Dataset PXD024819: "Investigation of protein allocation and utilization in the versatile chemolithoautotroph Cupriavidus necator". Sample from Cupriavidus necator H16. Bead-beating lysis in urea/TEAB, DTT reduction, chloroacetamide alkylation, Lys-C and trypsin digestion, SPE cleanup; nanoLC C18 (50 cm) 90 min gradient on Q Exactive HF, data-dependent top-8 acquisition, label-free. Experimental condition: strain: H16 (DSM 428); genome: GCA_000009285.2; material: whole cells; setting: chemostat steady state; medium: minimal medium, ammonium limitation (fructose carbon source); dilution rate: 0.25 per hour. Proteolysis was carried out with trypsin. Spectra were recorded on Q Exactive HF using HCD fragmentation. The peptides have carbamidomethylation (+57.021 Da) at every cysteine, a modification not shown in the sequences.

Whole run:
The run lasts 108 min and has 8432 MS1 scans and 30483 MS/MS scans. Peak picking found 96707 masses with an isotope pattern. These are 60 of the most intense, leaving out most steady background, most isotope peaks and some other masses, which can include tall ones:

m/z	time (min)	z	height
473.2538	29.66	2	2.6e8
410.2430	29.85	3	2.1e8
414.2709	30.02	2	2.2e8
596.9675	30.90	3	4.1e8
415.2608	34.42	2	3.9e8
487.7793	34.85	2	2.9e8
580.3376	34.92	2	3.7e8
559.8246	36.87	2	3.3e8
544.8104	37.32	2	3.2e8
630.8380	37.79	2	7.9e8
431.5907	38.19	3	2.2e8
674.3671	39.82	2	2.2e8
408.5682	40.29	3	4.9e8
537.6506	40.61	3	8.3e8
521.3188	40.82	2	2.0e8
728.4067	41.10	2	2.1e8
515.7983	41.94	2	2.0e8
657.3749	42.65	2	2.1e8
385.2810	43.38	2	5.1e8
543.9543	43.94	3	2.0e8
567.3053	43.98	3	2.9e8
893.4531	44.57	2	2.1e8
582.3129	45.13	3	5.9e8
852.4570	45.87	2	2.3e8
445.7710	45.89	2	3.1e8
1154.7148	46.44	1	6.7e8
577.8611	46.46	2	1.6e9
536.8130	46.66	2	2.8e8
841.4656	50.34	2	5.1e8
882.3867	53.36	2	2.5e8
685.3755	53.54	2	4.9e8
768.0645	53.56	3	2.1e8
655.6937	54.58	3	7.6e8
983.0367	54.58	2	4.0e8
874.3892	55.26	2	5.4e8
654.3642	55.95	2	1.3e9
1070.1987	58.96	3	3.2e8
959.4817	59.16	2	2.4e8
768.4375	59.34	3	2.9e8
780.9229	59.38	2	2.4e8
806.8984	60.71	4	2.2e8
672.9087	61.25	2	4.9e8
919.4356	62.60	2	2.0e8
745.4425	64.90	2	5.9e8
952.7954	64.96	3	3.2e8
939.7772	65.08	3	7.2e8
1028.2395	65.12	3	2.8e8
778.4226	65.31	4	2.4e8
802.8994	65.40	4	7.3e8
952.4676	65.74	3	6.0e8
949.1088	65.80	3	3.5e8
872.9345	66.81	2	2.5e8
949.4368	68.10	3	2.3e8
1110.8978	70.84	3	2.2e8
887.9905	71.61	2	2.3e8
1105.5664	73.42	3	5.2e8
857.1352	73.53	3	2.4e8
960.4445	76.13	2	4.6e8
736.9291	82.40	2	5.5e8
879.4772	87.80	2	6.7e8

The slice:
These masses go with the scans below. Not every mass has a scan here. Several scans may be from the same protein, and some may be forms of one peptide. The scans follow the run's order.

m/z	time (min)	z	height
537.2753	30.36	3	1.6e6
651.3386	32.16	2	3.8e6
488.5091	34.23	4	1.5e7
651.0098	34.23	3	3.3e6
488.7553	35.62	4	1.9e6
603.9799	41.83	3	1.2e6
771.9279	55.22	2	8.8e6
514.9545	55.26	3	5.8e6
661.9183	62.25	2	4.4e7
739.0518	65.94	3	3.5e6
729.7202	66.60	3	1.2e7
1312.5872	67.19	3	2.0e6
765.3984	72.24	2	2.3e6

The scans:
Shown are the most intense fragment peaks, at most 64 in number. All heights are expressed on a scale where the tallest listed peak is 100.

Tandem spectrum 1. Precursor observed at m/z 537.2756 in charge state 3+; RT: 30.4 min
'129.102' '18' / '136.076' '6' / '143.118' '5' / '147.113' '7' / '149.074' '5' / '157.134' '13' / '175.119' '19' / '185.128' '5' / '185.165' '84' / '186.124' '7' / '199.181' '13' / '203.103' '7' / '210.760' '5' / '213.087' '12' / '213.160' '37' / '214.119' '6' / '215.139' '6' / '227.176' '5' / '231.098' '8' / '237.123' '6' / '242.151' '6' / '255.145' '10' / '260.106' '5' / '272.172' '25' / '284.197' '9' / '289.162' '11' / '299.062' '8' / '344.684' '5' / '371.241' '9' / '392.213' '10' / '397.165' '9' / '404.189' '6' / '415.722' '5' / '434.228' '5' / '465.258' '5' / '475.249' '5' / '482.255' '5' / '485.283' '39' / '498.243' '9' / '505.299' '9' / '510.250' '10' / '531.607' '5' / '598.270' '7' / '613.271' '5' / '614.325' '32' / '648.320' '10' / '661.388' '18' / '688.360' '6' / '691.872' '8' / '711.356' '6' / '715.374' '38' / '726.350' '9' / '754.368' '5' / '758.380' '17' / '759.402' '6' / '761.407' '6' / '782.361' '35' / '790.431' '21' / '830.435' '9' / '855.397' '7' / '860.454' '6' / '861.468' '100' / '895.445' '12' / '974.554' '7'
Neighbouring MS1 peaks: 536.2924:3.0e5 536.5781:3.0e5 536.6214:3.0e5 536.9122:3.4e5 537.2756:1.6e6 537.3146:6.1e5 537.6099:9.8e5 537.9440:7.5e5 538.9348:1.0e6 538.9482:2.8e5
Peak annotations: y1 +R at 175.119, y2 +P at 272.172, y3 +V at 371.241, y3 2+ at 186.124, y4 +N at 485.283, y5 +E at 614.325, y6 +T at 715.374, b3 +GMA at 260.106, b4 +H at 397.165, b5 +I at 510.250, b9 at 782.361, b10 +L at 895.445, y2-NH3 at 255.145, a5 at 482.255, a9 at 754.368
Shortlist:
- GMAHITGGGLTENVPR (confidence 99%)
From: Phosphoribosylformylglycinamidine cyclo-ligase (purM, Q0K769)
Likely also present: MQTYEVELDGHER, charge 3, m/z 536.24; its peaks: y4 at 498.243, y5 at 613.271, y6 at 726.350, y7 at 855.397

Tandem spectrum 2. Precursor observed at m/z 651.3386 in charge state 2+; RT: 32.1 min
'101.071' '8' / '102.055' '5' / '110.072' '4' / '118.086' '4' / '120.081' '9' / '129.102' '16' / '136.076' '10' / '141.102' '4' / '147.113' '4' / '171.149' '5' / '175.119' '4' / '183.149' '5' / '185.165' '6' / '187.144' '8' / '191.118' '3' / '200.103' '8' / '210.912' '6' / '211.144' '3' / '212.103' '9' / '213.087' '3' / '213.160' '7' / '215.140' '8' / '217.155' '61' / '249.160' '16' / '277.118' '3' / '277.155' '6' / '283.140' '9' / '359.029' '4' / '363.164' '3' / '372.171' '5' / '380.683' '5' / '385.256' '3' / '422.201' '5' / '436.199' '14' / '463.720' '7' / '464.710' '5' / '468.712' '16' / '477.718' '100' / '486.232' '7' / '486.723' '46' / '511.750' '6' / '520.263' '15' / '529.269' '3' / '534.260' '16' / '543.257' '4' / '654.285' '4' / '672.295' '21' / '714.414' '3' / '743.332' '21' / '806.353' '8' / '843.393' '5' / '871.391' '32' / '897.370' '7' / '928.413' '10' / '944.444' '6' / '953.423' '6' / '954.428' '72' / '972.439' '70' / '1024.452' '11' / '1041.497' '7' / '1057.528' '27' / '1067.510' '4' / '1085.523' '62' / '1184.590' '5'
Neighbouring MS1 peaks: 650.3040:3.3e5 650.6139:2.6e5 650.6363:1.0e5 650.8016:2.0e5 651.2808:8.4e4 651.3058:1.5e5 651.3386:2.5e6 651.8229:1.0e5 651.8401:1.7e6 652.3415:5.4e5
Peak annotations: y1 +V at 118.086, y2 +V at 217.155, b4 at 486.232, b5 +G at 543.257, b6 +E at 672.295, b7 +A at 743.332, b7 2+ at 372.171, b8 +Q at 871.391, b8 2+ at 436.199, b9 +T at 972.439, b9 2+ at 486.723, b10 +I at 1085.523, b11 +V at 1184.590, b6-H2O at 654.285, b7-H2O 2+ at 363.164, b9-H2O at 954.428, b9-H2O 2+ at 477.718, b10-H2O at 1067.510, b10-H2O 2+ at 534.260, a1 at 102.055, a8 at 843.393, a9 at 944.444, a10 at 1057.528, internal IV-CO at 185.165, internal TI-CO at 187.144, internal AQ at 200.103, internal IV at 213.160, internal TI at 215.140, Q immonium at 101.071
Shortlist:
- ERAEGEAQTIVV (confidence 99%)
From: Phosphoribosylformylglycinamidine cyclo-ligase (purM, Q0K769)

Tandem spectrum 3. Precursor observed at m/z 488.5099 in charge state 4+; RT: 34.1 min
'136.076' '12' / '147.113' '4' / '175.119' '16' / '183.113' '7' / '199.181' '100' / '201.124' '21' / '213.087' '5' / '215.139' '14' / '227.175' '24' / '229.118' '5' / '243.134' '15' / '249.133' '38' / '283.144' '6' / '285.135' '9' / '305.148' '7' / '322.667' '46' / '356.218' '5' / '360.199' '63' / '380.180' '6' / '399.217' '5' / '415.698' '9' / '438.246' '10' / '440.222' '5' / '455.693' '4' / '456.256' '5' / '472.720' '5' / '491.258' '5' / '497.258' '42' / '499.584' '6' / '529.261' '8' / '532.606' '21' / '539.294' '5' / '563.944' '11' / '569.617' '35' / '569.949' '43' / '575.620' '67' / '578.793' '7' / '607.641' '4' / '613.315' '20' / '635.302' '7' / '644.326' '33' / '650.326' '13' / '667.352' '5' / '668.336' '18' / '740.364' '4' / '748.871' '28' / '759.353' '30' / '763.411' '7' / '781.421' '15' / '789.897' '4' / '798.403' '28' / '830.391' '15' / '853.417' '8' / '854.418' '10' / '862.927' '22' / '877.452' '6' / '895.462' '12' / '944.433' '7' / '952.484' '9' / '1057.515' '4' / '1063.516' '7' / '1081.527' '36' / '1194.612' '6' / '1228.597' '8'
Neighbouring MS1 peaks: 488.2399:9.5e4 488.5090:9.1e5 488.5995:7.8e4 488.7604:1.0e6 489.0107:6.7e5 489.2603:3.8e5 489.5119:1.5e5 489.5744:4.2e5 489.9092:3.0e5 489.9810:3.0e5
Peak annotations: y1 +R at 175.119, y3 +GQ at 360.199, y4 +H at 497.258, y4 2+ at 249.133, y5 +F at 644.326, y5 2+ at 322.667, y6 +D at 759.353, y6 2+ at 380.180, y7 +A at 830.391, y7 2+ at 415.698, y8 +N at 944.433, y8 2+ at 472.720, y9 +L at 1057.515, y9 2+ at 529.261, y11 2+ +PD at 635.302, y13 2+ +AR at 748.871, y13 3+ at 499.584, y14 2+ +V at 798.403, y14 3+ at 532.606, y15 2+ +E at 862.927, y15 3+ at 575.620, y16 3+ +I at 613.315, b2 +II at 227.175, b3 +E at 356.218, y13-NH3 2+ at 740.364, y14-NH3 2+ at 789.897, y15-NH3 2+ at 854.418, a2 at 199.181, internal EV-CO at 201.124, internal PD at 213.087, internal IE-CO at 215.139, internal EV at 229.118, internal IE at 243.134, internal FH at 285.135, internal ARPD at 440.222, internal EVAR at 456.256
Shortlist:
- IIEVARPDLNADFHGQR (confidence 99%)
From: Phosphoribosylformylglycinamidine cyclo-ligase (purM, Q0K769)

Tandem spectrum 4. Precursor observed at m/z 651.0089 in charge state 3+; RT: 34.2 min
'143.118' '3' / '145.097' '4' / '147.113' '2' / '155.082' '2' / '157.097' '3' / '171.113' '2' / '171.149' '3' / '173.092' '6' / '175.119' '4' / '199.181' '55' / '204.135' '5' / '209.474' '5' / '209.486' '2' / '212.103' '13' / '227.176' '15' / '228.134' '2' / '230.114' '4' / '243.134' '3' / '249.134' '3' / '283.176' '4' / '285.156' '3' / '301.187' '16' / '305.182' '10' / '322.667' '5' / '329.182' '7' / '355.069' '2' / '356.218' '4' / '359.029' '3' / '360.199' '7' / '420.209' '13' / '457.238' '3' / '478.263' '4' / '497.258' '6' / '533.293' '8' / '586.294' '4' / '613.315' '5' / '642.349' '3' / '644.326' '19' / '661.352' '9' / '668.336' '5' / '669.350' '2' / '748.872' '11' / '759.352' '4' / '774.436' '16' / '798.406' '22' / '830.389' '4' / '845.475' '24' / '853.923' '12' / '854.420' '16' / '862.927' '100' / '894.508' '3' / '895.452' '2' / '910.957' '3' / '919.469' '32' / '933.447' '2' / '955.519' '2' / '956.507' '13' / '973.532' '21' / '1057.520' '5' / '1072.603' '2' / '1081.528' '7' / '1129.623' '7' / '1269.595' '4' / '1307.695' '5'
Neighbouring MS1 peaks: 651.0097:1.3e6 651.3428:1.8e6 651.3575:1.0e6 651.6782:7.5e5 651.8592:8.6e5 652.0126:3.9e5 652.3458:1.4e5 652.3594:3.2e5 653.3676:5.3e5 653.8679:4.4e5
Same neutral mass as scan 3, in a different charge state and at about the same time. Recurring here: scan 3's y5 2+, y6, y7, y9, y13 2+, y14 2+, y15 2+ and y16 3+.
Peak annotations: y1 +R at 175.119, y3 +GQ at 360.199, y4 +H at 497.258, y4 2+ at 249.134, y5 +F at 644.326, y5 2+ at 322.667, y6 +D at 759.352, y7 +A at 830.389, y9 +LN at 1057.520, y11 +PD at 1269.595, y13 2+ +AR at 748.872, y14 2+ +V at 798.406, y15 2+ +E at 862.927, y16 2+ +I at 919.469, y16 3+ at 613.315, b2 +II at 227.176, b3 +E at 356.218, b8 at 894.508, b12 at 1307.695, y15-H2O 2+ at 853.923, y15-NH3 2+ at 854.420, y16-NH3 2+ at 910.957, a2 at 199.181, internal VA-CO at 143.118, internal VA at 171.113, internal LN at 228.134, internal IE at 243.134
Shortlist:
- IIEVARPDLNADFHGQR (confidence 99%)
From: Phosphoribosylformylglycinamidine cyclo-ligase (purM, Q0K769)

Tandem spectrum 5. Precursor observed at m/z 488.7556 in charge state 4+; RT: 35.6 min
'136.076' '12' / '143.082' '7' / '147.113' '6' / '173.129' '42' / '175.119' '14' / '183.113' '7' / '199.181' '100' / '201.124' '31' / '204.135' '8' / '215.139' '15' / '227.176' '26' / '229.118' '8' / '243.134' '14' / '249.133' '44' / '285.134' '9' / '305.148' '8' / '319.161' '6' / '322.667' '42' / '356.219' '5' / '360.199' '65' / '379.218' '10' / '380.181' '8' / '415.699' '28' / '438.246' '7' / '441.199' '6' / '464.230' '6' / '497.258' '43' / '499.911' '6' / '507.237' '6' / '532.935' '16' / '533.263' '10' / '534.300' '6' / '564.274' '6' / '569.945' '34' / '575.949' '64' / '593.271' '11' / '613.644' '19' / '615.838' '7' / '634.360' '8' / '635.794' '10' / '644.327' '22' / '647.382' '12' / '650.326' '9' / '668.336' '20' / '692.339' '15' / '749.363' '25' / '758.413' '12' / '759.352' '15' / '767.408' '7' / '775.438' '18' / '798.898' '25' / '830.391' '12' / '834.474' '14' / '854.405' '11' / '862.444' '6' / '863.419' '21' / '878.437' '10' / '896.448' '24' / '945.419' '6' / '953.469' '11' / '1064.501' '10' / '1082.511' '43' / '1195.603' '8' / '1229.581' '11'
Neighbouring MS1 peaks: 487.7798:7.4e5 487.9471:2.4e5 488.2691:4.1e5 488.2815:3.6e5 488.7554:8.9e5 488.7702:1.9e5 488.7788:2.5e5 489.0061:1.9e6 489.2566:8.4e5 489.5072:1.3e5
Compared with scan 3, this peptide measures about 0.98 Da heavier. The peaks in common include that scan's y4, y4 2+, y5, y5 2+, y6, y6 2+, y7 and y7 2+. Shifted by that mass, divided by the ion's charge: that scan's y8 to 945.419, y11 2+ to 635.794, y13 2+ to 749.363, y13 3+ to 499.911, y14 2+ to 798.898.
Peak annotations: y1 +R at 175.119, y3 +GQ at 360.199, y4 +H at 497.258, y4 2+ at 249.133, y5 +F at 644.327, y5 2+ at 322.667, y6 +D at 759.352, y6 2+ at 380.181, y7 +A at 830.391, y7 2+ at 415.699, y8 +N[Deamidated] at 945.419, y11 2+ +PDL at 635.794, y13 2+ +AR at 749.363, y13 3+ at 499.911, y14 2+ +V at 798.898, y14 3+ at 532.935, y15 2+ +E at 863.419, y15 3+ at 575.949, y16 3+ +I at 613.644, b2 +II at 227.176, b3 +E at 356.219, a2 at 199.181, internal EV-CO at 201.124, internal IE-CO at 215.139, internal EV at 229.118, internal IE at 243.134, internal FH at 285.134, internal PDLN[Deamidated] at 441.199
Shortlist:
- IIEVARPDLN[Deamidated]ADFHGQR (confidence 99%)
From: Phosphoribosylformylglycinamidine cyclo-ligase (purM, Q0K769)

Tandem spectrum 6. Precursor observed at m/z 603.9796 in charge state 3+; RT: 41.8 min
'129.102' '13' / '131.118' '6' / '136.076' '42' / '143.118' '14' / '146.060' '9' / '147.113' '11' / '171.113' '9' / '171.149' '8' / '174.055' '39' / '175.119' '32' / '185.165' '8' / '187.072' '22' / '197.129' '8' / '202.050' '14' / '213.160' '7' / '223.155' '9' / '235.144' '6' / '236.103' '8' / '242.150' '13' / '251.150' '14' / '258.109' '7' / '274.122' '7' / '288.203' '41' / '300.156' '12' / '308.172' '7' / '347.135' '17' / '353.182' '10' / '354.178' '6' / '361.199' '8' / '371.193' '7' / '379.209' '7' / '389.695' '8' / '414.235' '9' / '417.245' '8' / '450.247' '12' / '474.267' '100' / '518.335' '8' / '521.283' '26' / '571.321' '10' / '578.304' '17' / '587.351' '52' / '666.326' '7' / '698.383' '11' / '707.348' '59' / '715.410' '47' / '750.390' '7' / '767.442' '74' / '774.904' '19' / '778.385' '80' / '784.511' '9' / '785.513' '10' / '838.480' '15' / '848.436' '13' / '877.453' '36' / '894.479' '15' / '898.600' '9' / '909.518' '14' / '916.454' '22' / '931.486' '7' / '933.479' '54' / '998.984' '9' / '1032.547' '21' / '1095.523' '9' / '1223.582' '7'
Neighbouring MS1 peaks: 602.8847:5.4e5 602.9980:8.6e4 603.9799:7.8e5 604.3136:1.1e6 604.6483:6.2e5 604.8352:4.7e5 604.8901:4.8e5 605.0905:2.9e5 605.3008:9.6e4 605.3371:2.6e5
Peak annotations: y1 +R at 175.119, y2 +I at 288.203, y3 +E at 417.245, y4 +G at 474.267, y5 +I at 587.351, y6 +Q at 715.410, y7 +W[Dioxidation] at 933.479, y8 +V at 1032.547, b2 +HL at 251.150, b3 +Q at 379.209, b4 +A at 450.247, b5 +A at 521.283, b6 +G at 578.304, b7 +E at 707.348, b7 2+ at 354.178, b8 +A at 778.385, b8 2+ at 389.695, b9 +V at 877.453, b10 +W[Dioxidation] at 1095.523, b11 +Q at 1223.582, y6-NH3 at 698.383, y7-NH3 at 916.454, b3-H2O at 361.199, a2 at 223.155, a8 at 750.390, internal AV-CO at 143.118, internal AV at 171.113, internal GE at 187.072, internal LQ at 242.150, internal AGE at 258.109, internal EAV at 300.156, internal W[Dioxidation]Q at 347.135
Shortlist:
- HLQAAGEAVW[Dioxidation]QIGEIR (confidence 90%)
From: Phosphoribosylformylglycinamidine cyclo-ligase (purM, Q0K769)

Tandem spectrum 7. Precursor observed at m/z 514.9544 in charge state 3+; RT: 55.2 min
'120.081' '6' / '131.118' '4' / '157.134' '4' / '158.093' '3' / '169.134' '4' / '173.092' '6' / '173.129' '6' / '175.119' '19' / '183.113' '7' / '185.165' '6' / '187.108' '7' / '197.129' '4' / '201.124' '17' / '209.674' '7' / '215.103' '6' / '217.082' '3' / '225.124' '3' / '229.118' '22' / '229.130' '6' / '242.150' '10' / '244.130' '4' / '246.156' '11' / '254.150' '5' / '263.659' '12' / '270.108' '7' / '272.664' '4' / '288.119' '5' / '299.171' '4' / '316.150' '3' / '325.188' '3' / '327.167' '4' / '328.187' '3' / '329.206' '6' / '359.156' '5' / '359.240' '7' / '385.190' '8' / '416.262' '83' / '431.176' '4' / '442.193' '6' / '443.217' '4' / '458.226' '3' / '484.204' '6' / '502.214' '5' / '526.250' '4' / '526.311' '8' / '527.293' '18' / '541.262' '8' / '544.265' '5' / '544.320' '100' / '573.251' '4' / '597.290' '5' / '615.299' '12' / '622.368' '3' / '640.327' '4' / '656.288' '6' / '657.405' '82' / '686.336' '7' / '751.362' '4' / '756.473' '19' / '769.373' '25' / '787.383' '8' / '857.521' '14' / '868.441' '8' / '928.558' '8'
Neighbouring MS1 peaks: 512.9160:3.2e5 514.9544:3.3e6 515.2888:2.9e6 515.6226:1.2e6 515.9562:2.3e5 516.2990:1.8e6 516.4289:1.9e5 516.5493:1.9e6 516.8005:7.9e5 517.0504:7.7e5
Peak annotations: y1 +R at 175.119, y2 +A at 246.156, y3 +I at 359.240, y4 +G at 416.262, y5 +Q at 544.320, y5 2+ at 272.664, y6 +I at 657.405, y6 2+ at 329.206, y7 +V at 756.473, y8 +T at 857.521, y9 +A at 928.558, b2 +LD at 229.118, b3 +V at 328.187, b4 +D at 443.217, b5 +T at 544.265, b6 +A at 615.299, b7 +A at 686.336, b8 +T at 787.383, y1-NH3 at 158.093, y2-NH3 at 229.130, y5-NH3 at 527.293, b5-H2O at 526.250, b6-H2O at 597.290, b8-H2O at 769.373, b9-H2O at 868.441, a2 at 201.124, internal TA at 173.092, internal DV-CO at 187.108, internal DV at 215.103, internal DT at 217.082, internal IQ at 242.150, internal TAA at 244.130, internal DTA-H2O at 270.108, internal DTA at 288.119, internal IQG at 299.171, internal VDT at 316.150, internal DTAA at 359.156, internal DVDT at 431.176
Shortlist:
- LDVDTAATVIQGIAR (confidence 99%)
From: Phosphoribosylformylglycinamidine cyclo-ligase (purM, Q0K769)

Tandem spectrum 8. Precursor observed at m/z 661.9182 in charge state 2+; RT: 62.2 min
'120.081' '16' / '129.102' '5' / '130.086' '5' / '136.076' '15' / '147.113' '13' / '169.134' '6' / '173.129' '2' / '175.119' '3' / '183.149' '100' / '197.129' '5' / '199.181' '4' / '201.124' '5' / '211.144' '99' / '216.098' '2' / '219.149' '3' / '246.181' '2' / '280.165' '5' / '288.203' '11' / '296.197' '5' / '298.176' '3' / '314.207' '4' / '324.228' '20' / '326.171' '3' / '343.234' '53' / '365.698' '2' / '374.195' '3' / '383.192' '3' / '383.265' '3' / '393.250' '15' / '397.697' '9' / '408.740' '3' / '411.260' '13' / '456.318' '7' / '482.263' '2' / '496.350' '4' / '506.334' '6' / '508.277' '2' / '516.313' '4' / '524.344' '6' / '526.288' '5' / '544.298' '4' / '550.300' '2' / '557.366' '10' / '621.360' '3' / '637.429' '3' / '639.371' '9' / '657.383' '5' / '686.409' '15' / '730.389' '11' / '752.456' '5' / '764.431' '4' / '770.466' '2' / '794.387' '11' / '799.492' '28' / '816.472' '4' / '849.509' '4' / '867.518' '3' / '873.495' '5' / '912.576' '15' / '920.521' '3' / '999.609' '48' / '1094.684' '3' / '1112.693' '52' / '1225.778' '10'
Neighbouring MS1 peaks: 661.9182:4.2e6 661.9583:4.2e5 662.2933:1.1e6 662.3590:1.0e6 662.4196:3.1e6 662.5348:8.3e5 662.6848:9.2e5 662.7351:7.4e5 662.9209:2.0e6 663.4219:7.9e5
Peak annotations: y1 +K at 147.113, y2 +V at 246.181, y3 +P at 343.234, y4 +L at 456.318, y5 +T at 557.366, y6 +E at 686.409, y7 +I at 799.492, y8 +L at 912.576, y9 +S at 999.609, y10 +L at 1112.693, y11 +L at 1225.778, b2 +PL at 211.144, b3 +L at 324.228, b4 +S at 411.260, b5 +L at 524.344, b6 +I at 637.429, b8 +ET at 867.518, y1-H2O at 129.102, y1-NH3 at 130.086, y10-H2O at 1094.684, b4-H2O at 393.250, b5-H2O at 506.334, b8-H2O at 849.509, a2 at 183.149, a4 at 383.265, a5 at 496.350, internal PV-CO at 169.134, internal LS-CO at 173.129, internal PV at 197.129, internal LS at 201.124, internal LLS-H2O at 296.197, internal LLS at 314.207
Shortlist:
- PLLSLIETLPVK (confidence 99%)
From: Phosphoribosylformylglycinamidine cyclo-ligase (purM, Q0K769)

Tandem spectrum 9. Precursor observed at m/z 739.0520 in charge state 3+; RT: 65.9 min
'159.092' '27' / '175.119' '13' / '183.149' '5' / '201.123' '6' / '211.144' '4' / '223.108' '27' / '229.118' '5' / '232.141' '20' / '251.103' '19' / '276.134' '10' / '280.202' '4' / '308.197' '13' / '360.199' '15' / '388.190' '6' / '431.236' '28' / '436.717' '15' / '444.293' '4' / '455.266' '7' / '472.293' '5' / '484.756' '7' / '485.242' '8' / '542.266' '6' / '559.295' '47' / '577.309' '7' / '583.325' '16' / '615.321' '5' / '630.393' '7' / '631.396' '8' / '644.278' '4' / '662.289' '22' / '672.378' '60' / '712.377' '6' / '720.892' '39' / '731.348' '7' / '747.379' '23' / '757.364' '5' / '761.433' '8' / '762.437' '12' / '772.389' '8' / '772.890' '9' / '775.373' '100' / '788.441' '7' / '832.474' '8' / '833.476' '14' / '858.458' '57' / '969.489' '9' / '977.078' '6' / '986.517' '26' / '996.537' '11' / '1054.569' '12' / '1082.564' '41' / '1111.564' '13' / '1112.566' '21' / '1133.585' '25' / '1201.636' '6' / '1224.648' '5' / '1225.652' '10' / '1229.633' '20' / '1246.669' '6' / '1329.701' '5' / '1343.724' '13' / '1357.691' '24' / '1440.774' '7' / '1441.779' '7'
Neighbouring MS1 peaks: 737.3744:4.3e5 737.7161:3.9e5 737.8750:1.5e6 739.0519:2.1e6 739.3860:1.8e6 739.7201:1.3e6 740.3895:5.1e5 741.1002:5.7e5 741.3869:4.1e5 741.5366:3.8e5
Peak annotations: y1 +R at 175.119, y2 +G at 232.141, y3 +Q at 360.199, y4 +A at 431.236, y5 +Q at 559.295, y6 +L at 672.378, y7 +W at 858.458, y8 +Q at 986.517, y9 +F at 1133.585, y10 +L at 1246.669, y11 +P at 1343.724, y12 +P at 1440.774, y12 2+ at 720.892, b5 at 662.289, b6 +L at 775.373, b6 2+ at 388.190, b7 2+ +P at 436.717, b8 2+ +P at 485.242, b9 +L at 1082.564, b10 +F at 1229.633, b10 2+ at 615.321, b11 +Q at 1357.691, b12 2+ +W at 772.389, y5-NH3 at 542.266, y12-NH3 2+ at 712.377, b5-H2O at 644.278, b6-H2O at 757.364, a6 at 747.379, a9 at 1054.569, a10 at 1201.636, a11 at 1329.701, internal LP-CO at 183.149, internal LP at 211.144, internal FQ at 276.134, internal LPP at 308.197, internal PPLF at 455.266, internal PPLFQ at 583.325, W immonium at 159.092, b12 2+ isotope at 772.890, y12 isotope at 1441.779
Shortlist:
- RDAW[Dioxidation]TLPPLFQWLQAQGR (confidence 85%)
- something unlisted (confidence 15%)
From: Phosphoribosylformylglycinamidine cyclo-ligase (purM, Q0K769)

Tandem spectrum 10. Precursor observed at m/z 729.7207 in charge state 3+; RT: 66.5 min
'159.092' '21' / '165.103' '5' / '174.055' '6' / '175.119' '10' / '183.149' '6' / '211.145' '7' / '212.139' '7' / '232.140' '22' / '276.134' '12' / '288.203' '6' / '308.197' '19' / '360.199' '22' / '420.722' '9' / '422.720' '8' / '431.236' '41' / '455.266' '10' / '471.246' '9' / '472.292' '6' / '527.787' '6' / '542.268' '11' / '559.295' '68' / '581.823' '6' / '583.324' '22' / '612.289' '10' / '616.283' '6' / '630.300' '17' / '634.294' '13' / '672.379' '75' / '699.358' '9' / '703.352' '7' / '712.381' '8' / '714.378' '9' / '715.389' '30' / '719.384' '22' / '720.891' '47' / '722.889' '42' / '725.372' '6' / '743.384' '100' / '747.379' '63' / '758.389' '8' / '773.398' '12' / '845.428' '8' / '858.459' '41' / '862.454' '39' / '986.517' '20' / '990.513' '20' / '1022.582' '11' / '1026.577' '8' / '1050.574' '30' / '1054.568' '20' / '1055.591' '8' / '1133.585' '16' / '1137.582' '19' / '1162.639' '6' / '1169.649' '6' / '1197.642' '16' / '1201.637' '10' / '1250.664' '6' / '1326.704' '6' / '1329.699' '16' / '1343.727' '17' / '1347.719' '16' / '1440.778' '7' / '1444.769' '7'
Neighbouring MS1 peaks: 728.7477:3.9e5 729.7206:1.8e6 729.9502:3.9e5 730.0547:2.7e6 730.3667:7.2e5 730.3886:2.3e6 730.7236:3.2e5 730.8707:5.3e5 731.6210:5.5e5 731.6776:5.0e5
Peak annotations: y1 +R at 175.119, y2 +G at 232.140, y3 +Q at 360.199, y4 +A at 431.236, y5 +Q at 559.295, y6 +L at 672.379, y7 +W[Trp->Kynurenin] at 862.454, y8 +Q at 990.513, y9 +F at 1137.582, y10 +L at 1250.664, y11 +P at 1347.719, y12 +P at 1444.769, y12 2+ at 722.889, b5 at 630.300, b6 +L at 743.384, b7 2+ +P at 420.722, b9 +PL at 1050.574, b10 +F at 1197.642, b12 2+ +QW[Trp->Kynurenin] at 758.389, y5-NH3 at 542.268, y7-NH3 at 845.428, y12-NH3 2+ at 714.378, b5-H2O at 612.289, b6-H2O at 725.372, a6 at 715.389, a9 at 1022.582, a10 at 1169.649, internal LP-CO at 183.149, internal LP at 211.145, internal FQ at 276.134, internal LPP at 308.197, internal PPLF at 455.266, internal PPLFQ at 583.324, internal PPLFQW[Trp->Kynurenin] at 773.398, W immonium at 159.092
Shortlist:
- RDAWTLPPLFQW[Trp->Kynurenin]LQAQGR (confidence 35%)
- RDAW[Trp->Kynurenin]TLPPLFQWLQAQGR (confidence 25%)
- something unlisted (confidence 40%)
Too few site-determining ions to place the modification firmly.
From: Phosphoribosylformylglycinamidine cyclo-ligase (purM, Q0K769), if the peptide is right

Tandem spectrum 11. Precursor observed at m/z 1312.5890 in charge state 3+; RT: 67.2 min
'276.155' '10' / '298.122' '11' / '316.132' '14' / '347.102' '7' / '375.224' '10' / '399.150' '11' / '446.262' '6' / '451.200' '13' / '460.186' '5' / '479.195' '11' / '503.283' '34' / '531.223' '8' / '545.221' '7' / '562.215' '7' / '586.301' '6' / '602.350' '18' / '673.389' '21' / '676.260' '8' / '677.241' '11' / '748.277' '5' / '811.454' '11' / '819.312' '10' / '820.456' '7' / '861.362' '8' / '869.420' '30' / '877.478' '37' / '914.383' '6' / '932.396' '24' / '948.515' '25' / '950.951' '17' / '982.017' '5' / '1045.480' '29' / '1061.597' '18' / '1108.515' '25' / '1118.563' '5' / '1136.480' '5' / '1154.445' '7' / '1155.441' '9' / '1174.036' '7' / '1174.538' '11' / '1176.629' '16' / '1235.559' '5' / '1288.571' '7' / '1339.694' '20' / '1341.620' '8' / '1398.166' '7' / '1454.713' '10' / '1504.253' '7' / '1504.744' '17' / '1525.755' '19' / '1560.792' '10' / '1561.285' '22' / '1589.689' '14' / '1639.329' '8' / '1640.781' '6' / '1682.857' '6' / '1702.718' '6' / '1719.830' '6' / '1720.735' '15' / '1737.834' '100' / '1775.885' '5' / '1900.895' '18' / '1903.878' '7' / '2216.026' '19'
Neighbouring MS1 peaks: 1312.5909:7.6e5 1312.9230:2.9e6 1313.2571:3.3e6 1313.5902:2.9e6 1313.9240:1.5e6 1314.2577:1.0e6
Peak annotations: y2 +EK at 276.155, y3 +V at 375.224, y4 +A at 446.262, y5 +G at 503.283, y6 +V at 602.350, y7 +A at 673.389, y8 +F at 820.456, y9 +G at 877.478, y10 +A at 948.515, y11 +L at 1061.597, y12 +D at 1176.629, y13 +Y at 1339.694, y15 +GE at 1525.755, y16 +D at 1640.781, y17 +P at 1737.834, y17 2+ at 869.420, y18 +Y at 1900.895, y18 2+ at 950.951, y21 +PSM at 2216.026, y21 2+ at 1108.515, y22 2+ +M at 1174.036, b3 +GCE at 347.102, b4 +L at 460.186, b5 +A at 531.223, b7 +GC at 748.277, b8 +A at 819.312, b9 +L at 932.396, b10 +I at 1045.480, b13 +GGE at 1288.571, b16 +TAE at 1589.689, b17 +M at 1720.735, y17-H2O at 1719.830, b9-H2O at 914.383, b17-H2O at 1702.718, internal MPS-H2O at 298.122, internal MPS at 316.132, internal PDGE at 399.150, internal PSMY at 479.195, internal PDGEY at 562.215, internal PDGEYD at 677.241, y22 2+ isotope at 1174.538
Shortlist:
- GCELAGCALIGGETAEMPSMYPDGEYDLAGFAVGAVEK (confidence 99%)
From: Phosphoribosylformylglycinamidine cyclo-ligase (purM, Q0K769)

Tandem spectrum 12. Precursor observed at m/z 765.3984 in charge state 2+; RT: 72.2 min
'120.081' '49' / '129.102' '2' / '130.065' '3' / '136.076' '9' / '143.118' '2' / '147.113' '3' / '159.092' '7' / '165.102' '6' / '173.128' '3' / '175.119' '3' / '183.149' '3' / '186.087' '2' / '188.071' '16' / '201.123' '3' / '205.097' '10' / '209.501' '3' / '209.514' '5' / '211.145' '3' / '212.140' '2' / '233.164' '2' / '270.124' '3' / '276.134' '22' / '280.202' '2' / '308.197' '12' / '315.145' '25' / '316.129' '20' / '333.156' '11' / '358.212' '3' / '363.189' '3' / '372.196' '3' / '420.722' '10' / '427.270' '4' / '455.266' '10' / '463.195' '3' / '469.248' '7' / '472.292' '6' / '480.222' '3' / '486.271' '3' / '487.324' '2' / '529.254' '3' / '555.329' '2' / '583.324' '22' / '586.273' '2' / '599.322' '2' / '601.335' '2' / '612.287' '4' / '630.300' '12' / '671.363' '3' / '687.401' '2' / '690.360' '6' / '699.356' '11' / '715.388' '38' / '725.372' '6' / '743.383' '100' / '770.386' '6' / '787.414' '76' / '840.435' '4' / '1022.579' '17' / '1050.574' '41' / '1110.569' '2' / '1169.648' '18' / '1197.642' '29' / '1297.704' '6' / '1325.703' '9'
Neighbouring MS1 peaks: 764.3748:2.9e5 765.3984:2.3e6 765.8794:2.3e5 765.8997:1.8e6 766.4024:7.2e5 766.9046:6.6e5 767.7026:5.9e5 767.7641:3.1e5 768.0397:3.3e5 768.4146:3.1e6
Peak annotations: y1 +W at 205.097, y2 +Q at 333.156, y3 +F at 480.222, y5 +PL at 690.360, y6 +P at 787.414, b4 at 529.254, b5 +T at 630.300, b6 +L at 743.383, b6 2+ at 372.196, b7 +P at 840.435, b7 2+ at 420.722, b8 2+ +P at 469.248, b9 +L at 1050.574, b10 +F at 1197.642, b10 2+ at 599.322, b11 +Q at 1325.703, y2-H2O at 315.145, y2-NH3 at 316.129, y3-NH3 at 463.195, y6-NH3 at 770.386, b5-H2O at 612.287, b6-H2O at 725.372, b6-H2O 2+ at 363.189, a6 at 715.388, a9 at 1022.579, a10 at 1169.648, a11 at 1297.704, internal LP-CO at 183.149, internal LP at 211.145, internal FQ at 276.134, internal LPP at 308.197, internal PLF at 358.212, internal PPLF at 455.266, internal PLFQ at 486.271, internal PPLFQ at 583.324, F immonium at 120.081, W immonium at 159.092
Shortlist:
- RDAWTLPPLFQW (confidence 99%)
From: Phosphoribosylformylglycinamidine cyclo-ligase (purM, Q0K769)

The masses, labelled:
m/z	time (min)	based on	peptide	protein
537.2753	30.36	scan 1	GMAHITGGGLTENVPR	purM
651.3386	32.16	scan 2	ERAEGEAQTIVV	purM
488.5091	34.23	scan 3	IIEVARPDLNADFHGQR	purM
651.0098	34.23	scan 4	IIEVARPDLNADFHGQR	purM
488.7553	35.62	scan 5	IIEVARPDLN[Deamidated]ADFHGQR	purM
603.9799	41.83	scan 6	HLQAAGEAVW[Dioxidation]QIGEIR	purM
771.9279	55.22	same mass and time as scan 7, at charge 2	LDVDTAATVIQGIAR	purM
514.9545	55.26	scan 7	LDVDTAATVIQGIAR	purM
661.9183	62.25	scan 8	PLLSLIETLPVK	purM
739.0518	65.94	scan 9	RDAW[Dioxidation]TLPPLFQWLQAQGR	purM
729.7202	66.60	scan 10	RDAWTLPPLFQW[Trp->Kynurenin]LQAQGR (only a guess)	purM, if the peptide is right
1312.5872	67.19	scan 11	GCELAGCALIGGETAEMPSMYPDGEYDLAGFAVGAVEK	purM
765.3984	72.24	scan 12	RDAWTLPPLFQW	purM

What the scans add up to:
- Scans 1, 2, 3, 4, 5, 6, 7, 8, 9, 11 and 12: 9 peptides of Phosphoribosylformylglycinamidine cyclo-ligase (purM, Q0K769). These scans cover residues 119-171, 205-221, 236-263, 275-292 and 323-350 of its 350 residues. Scan 10 may belong here too.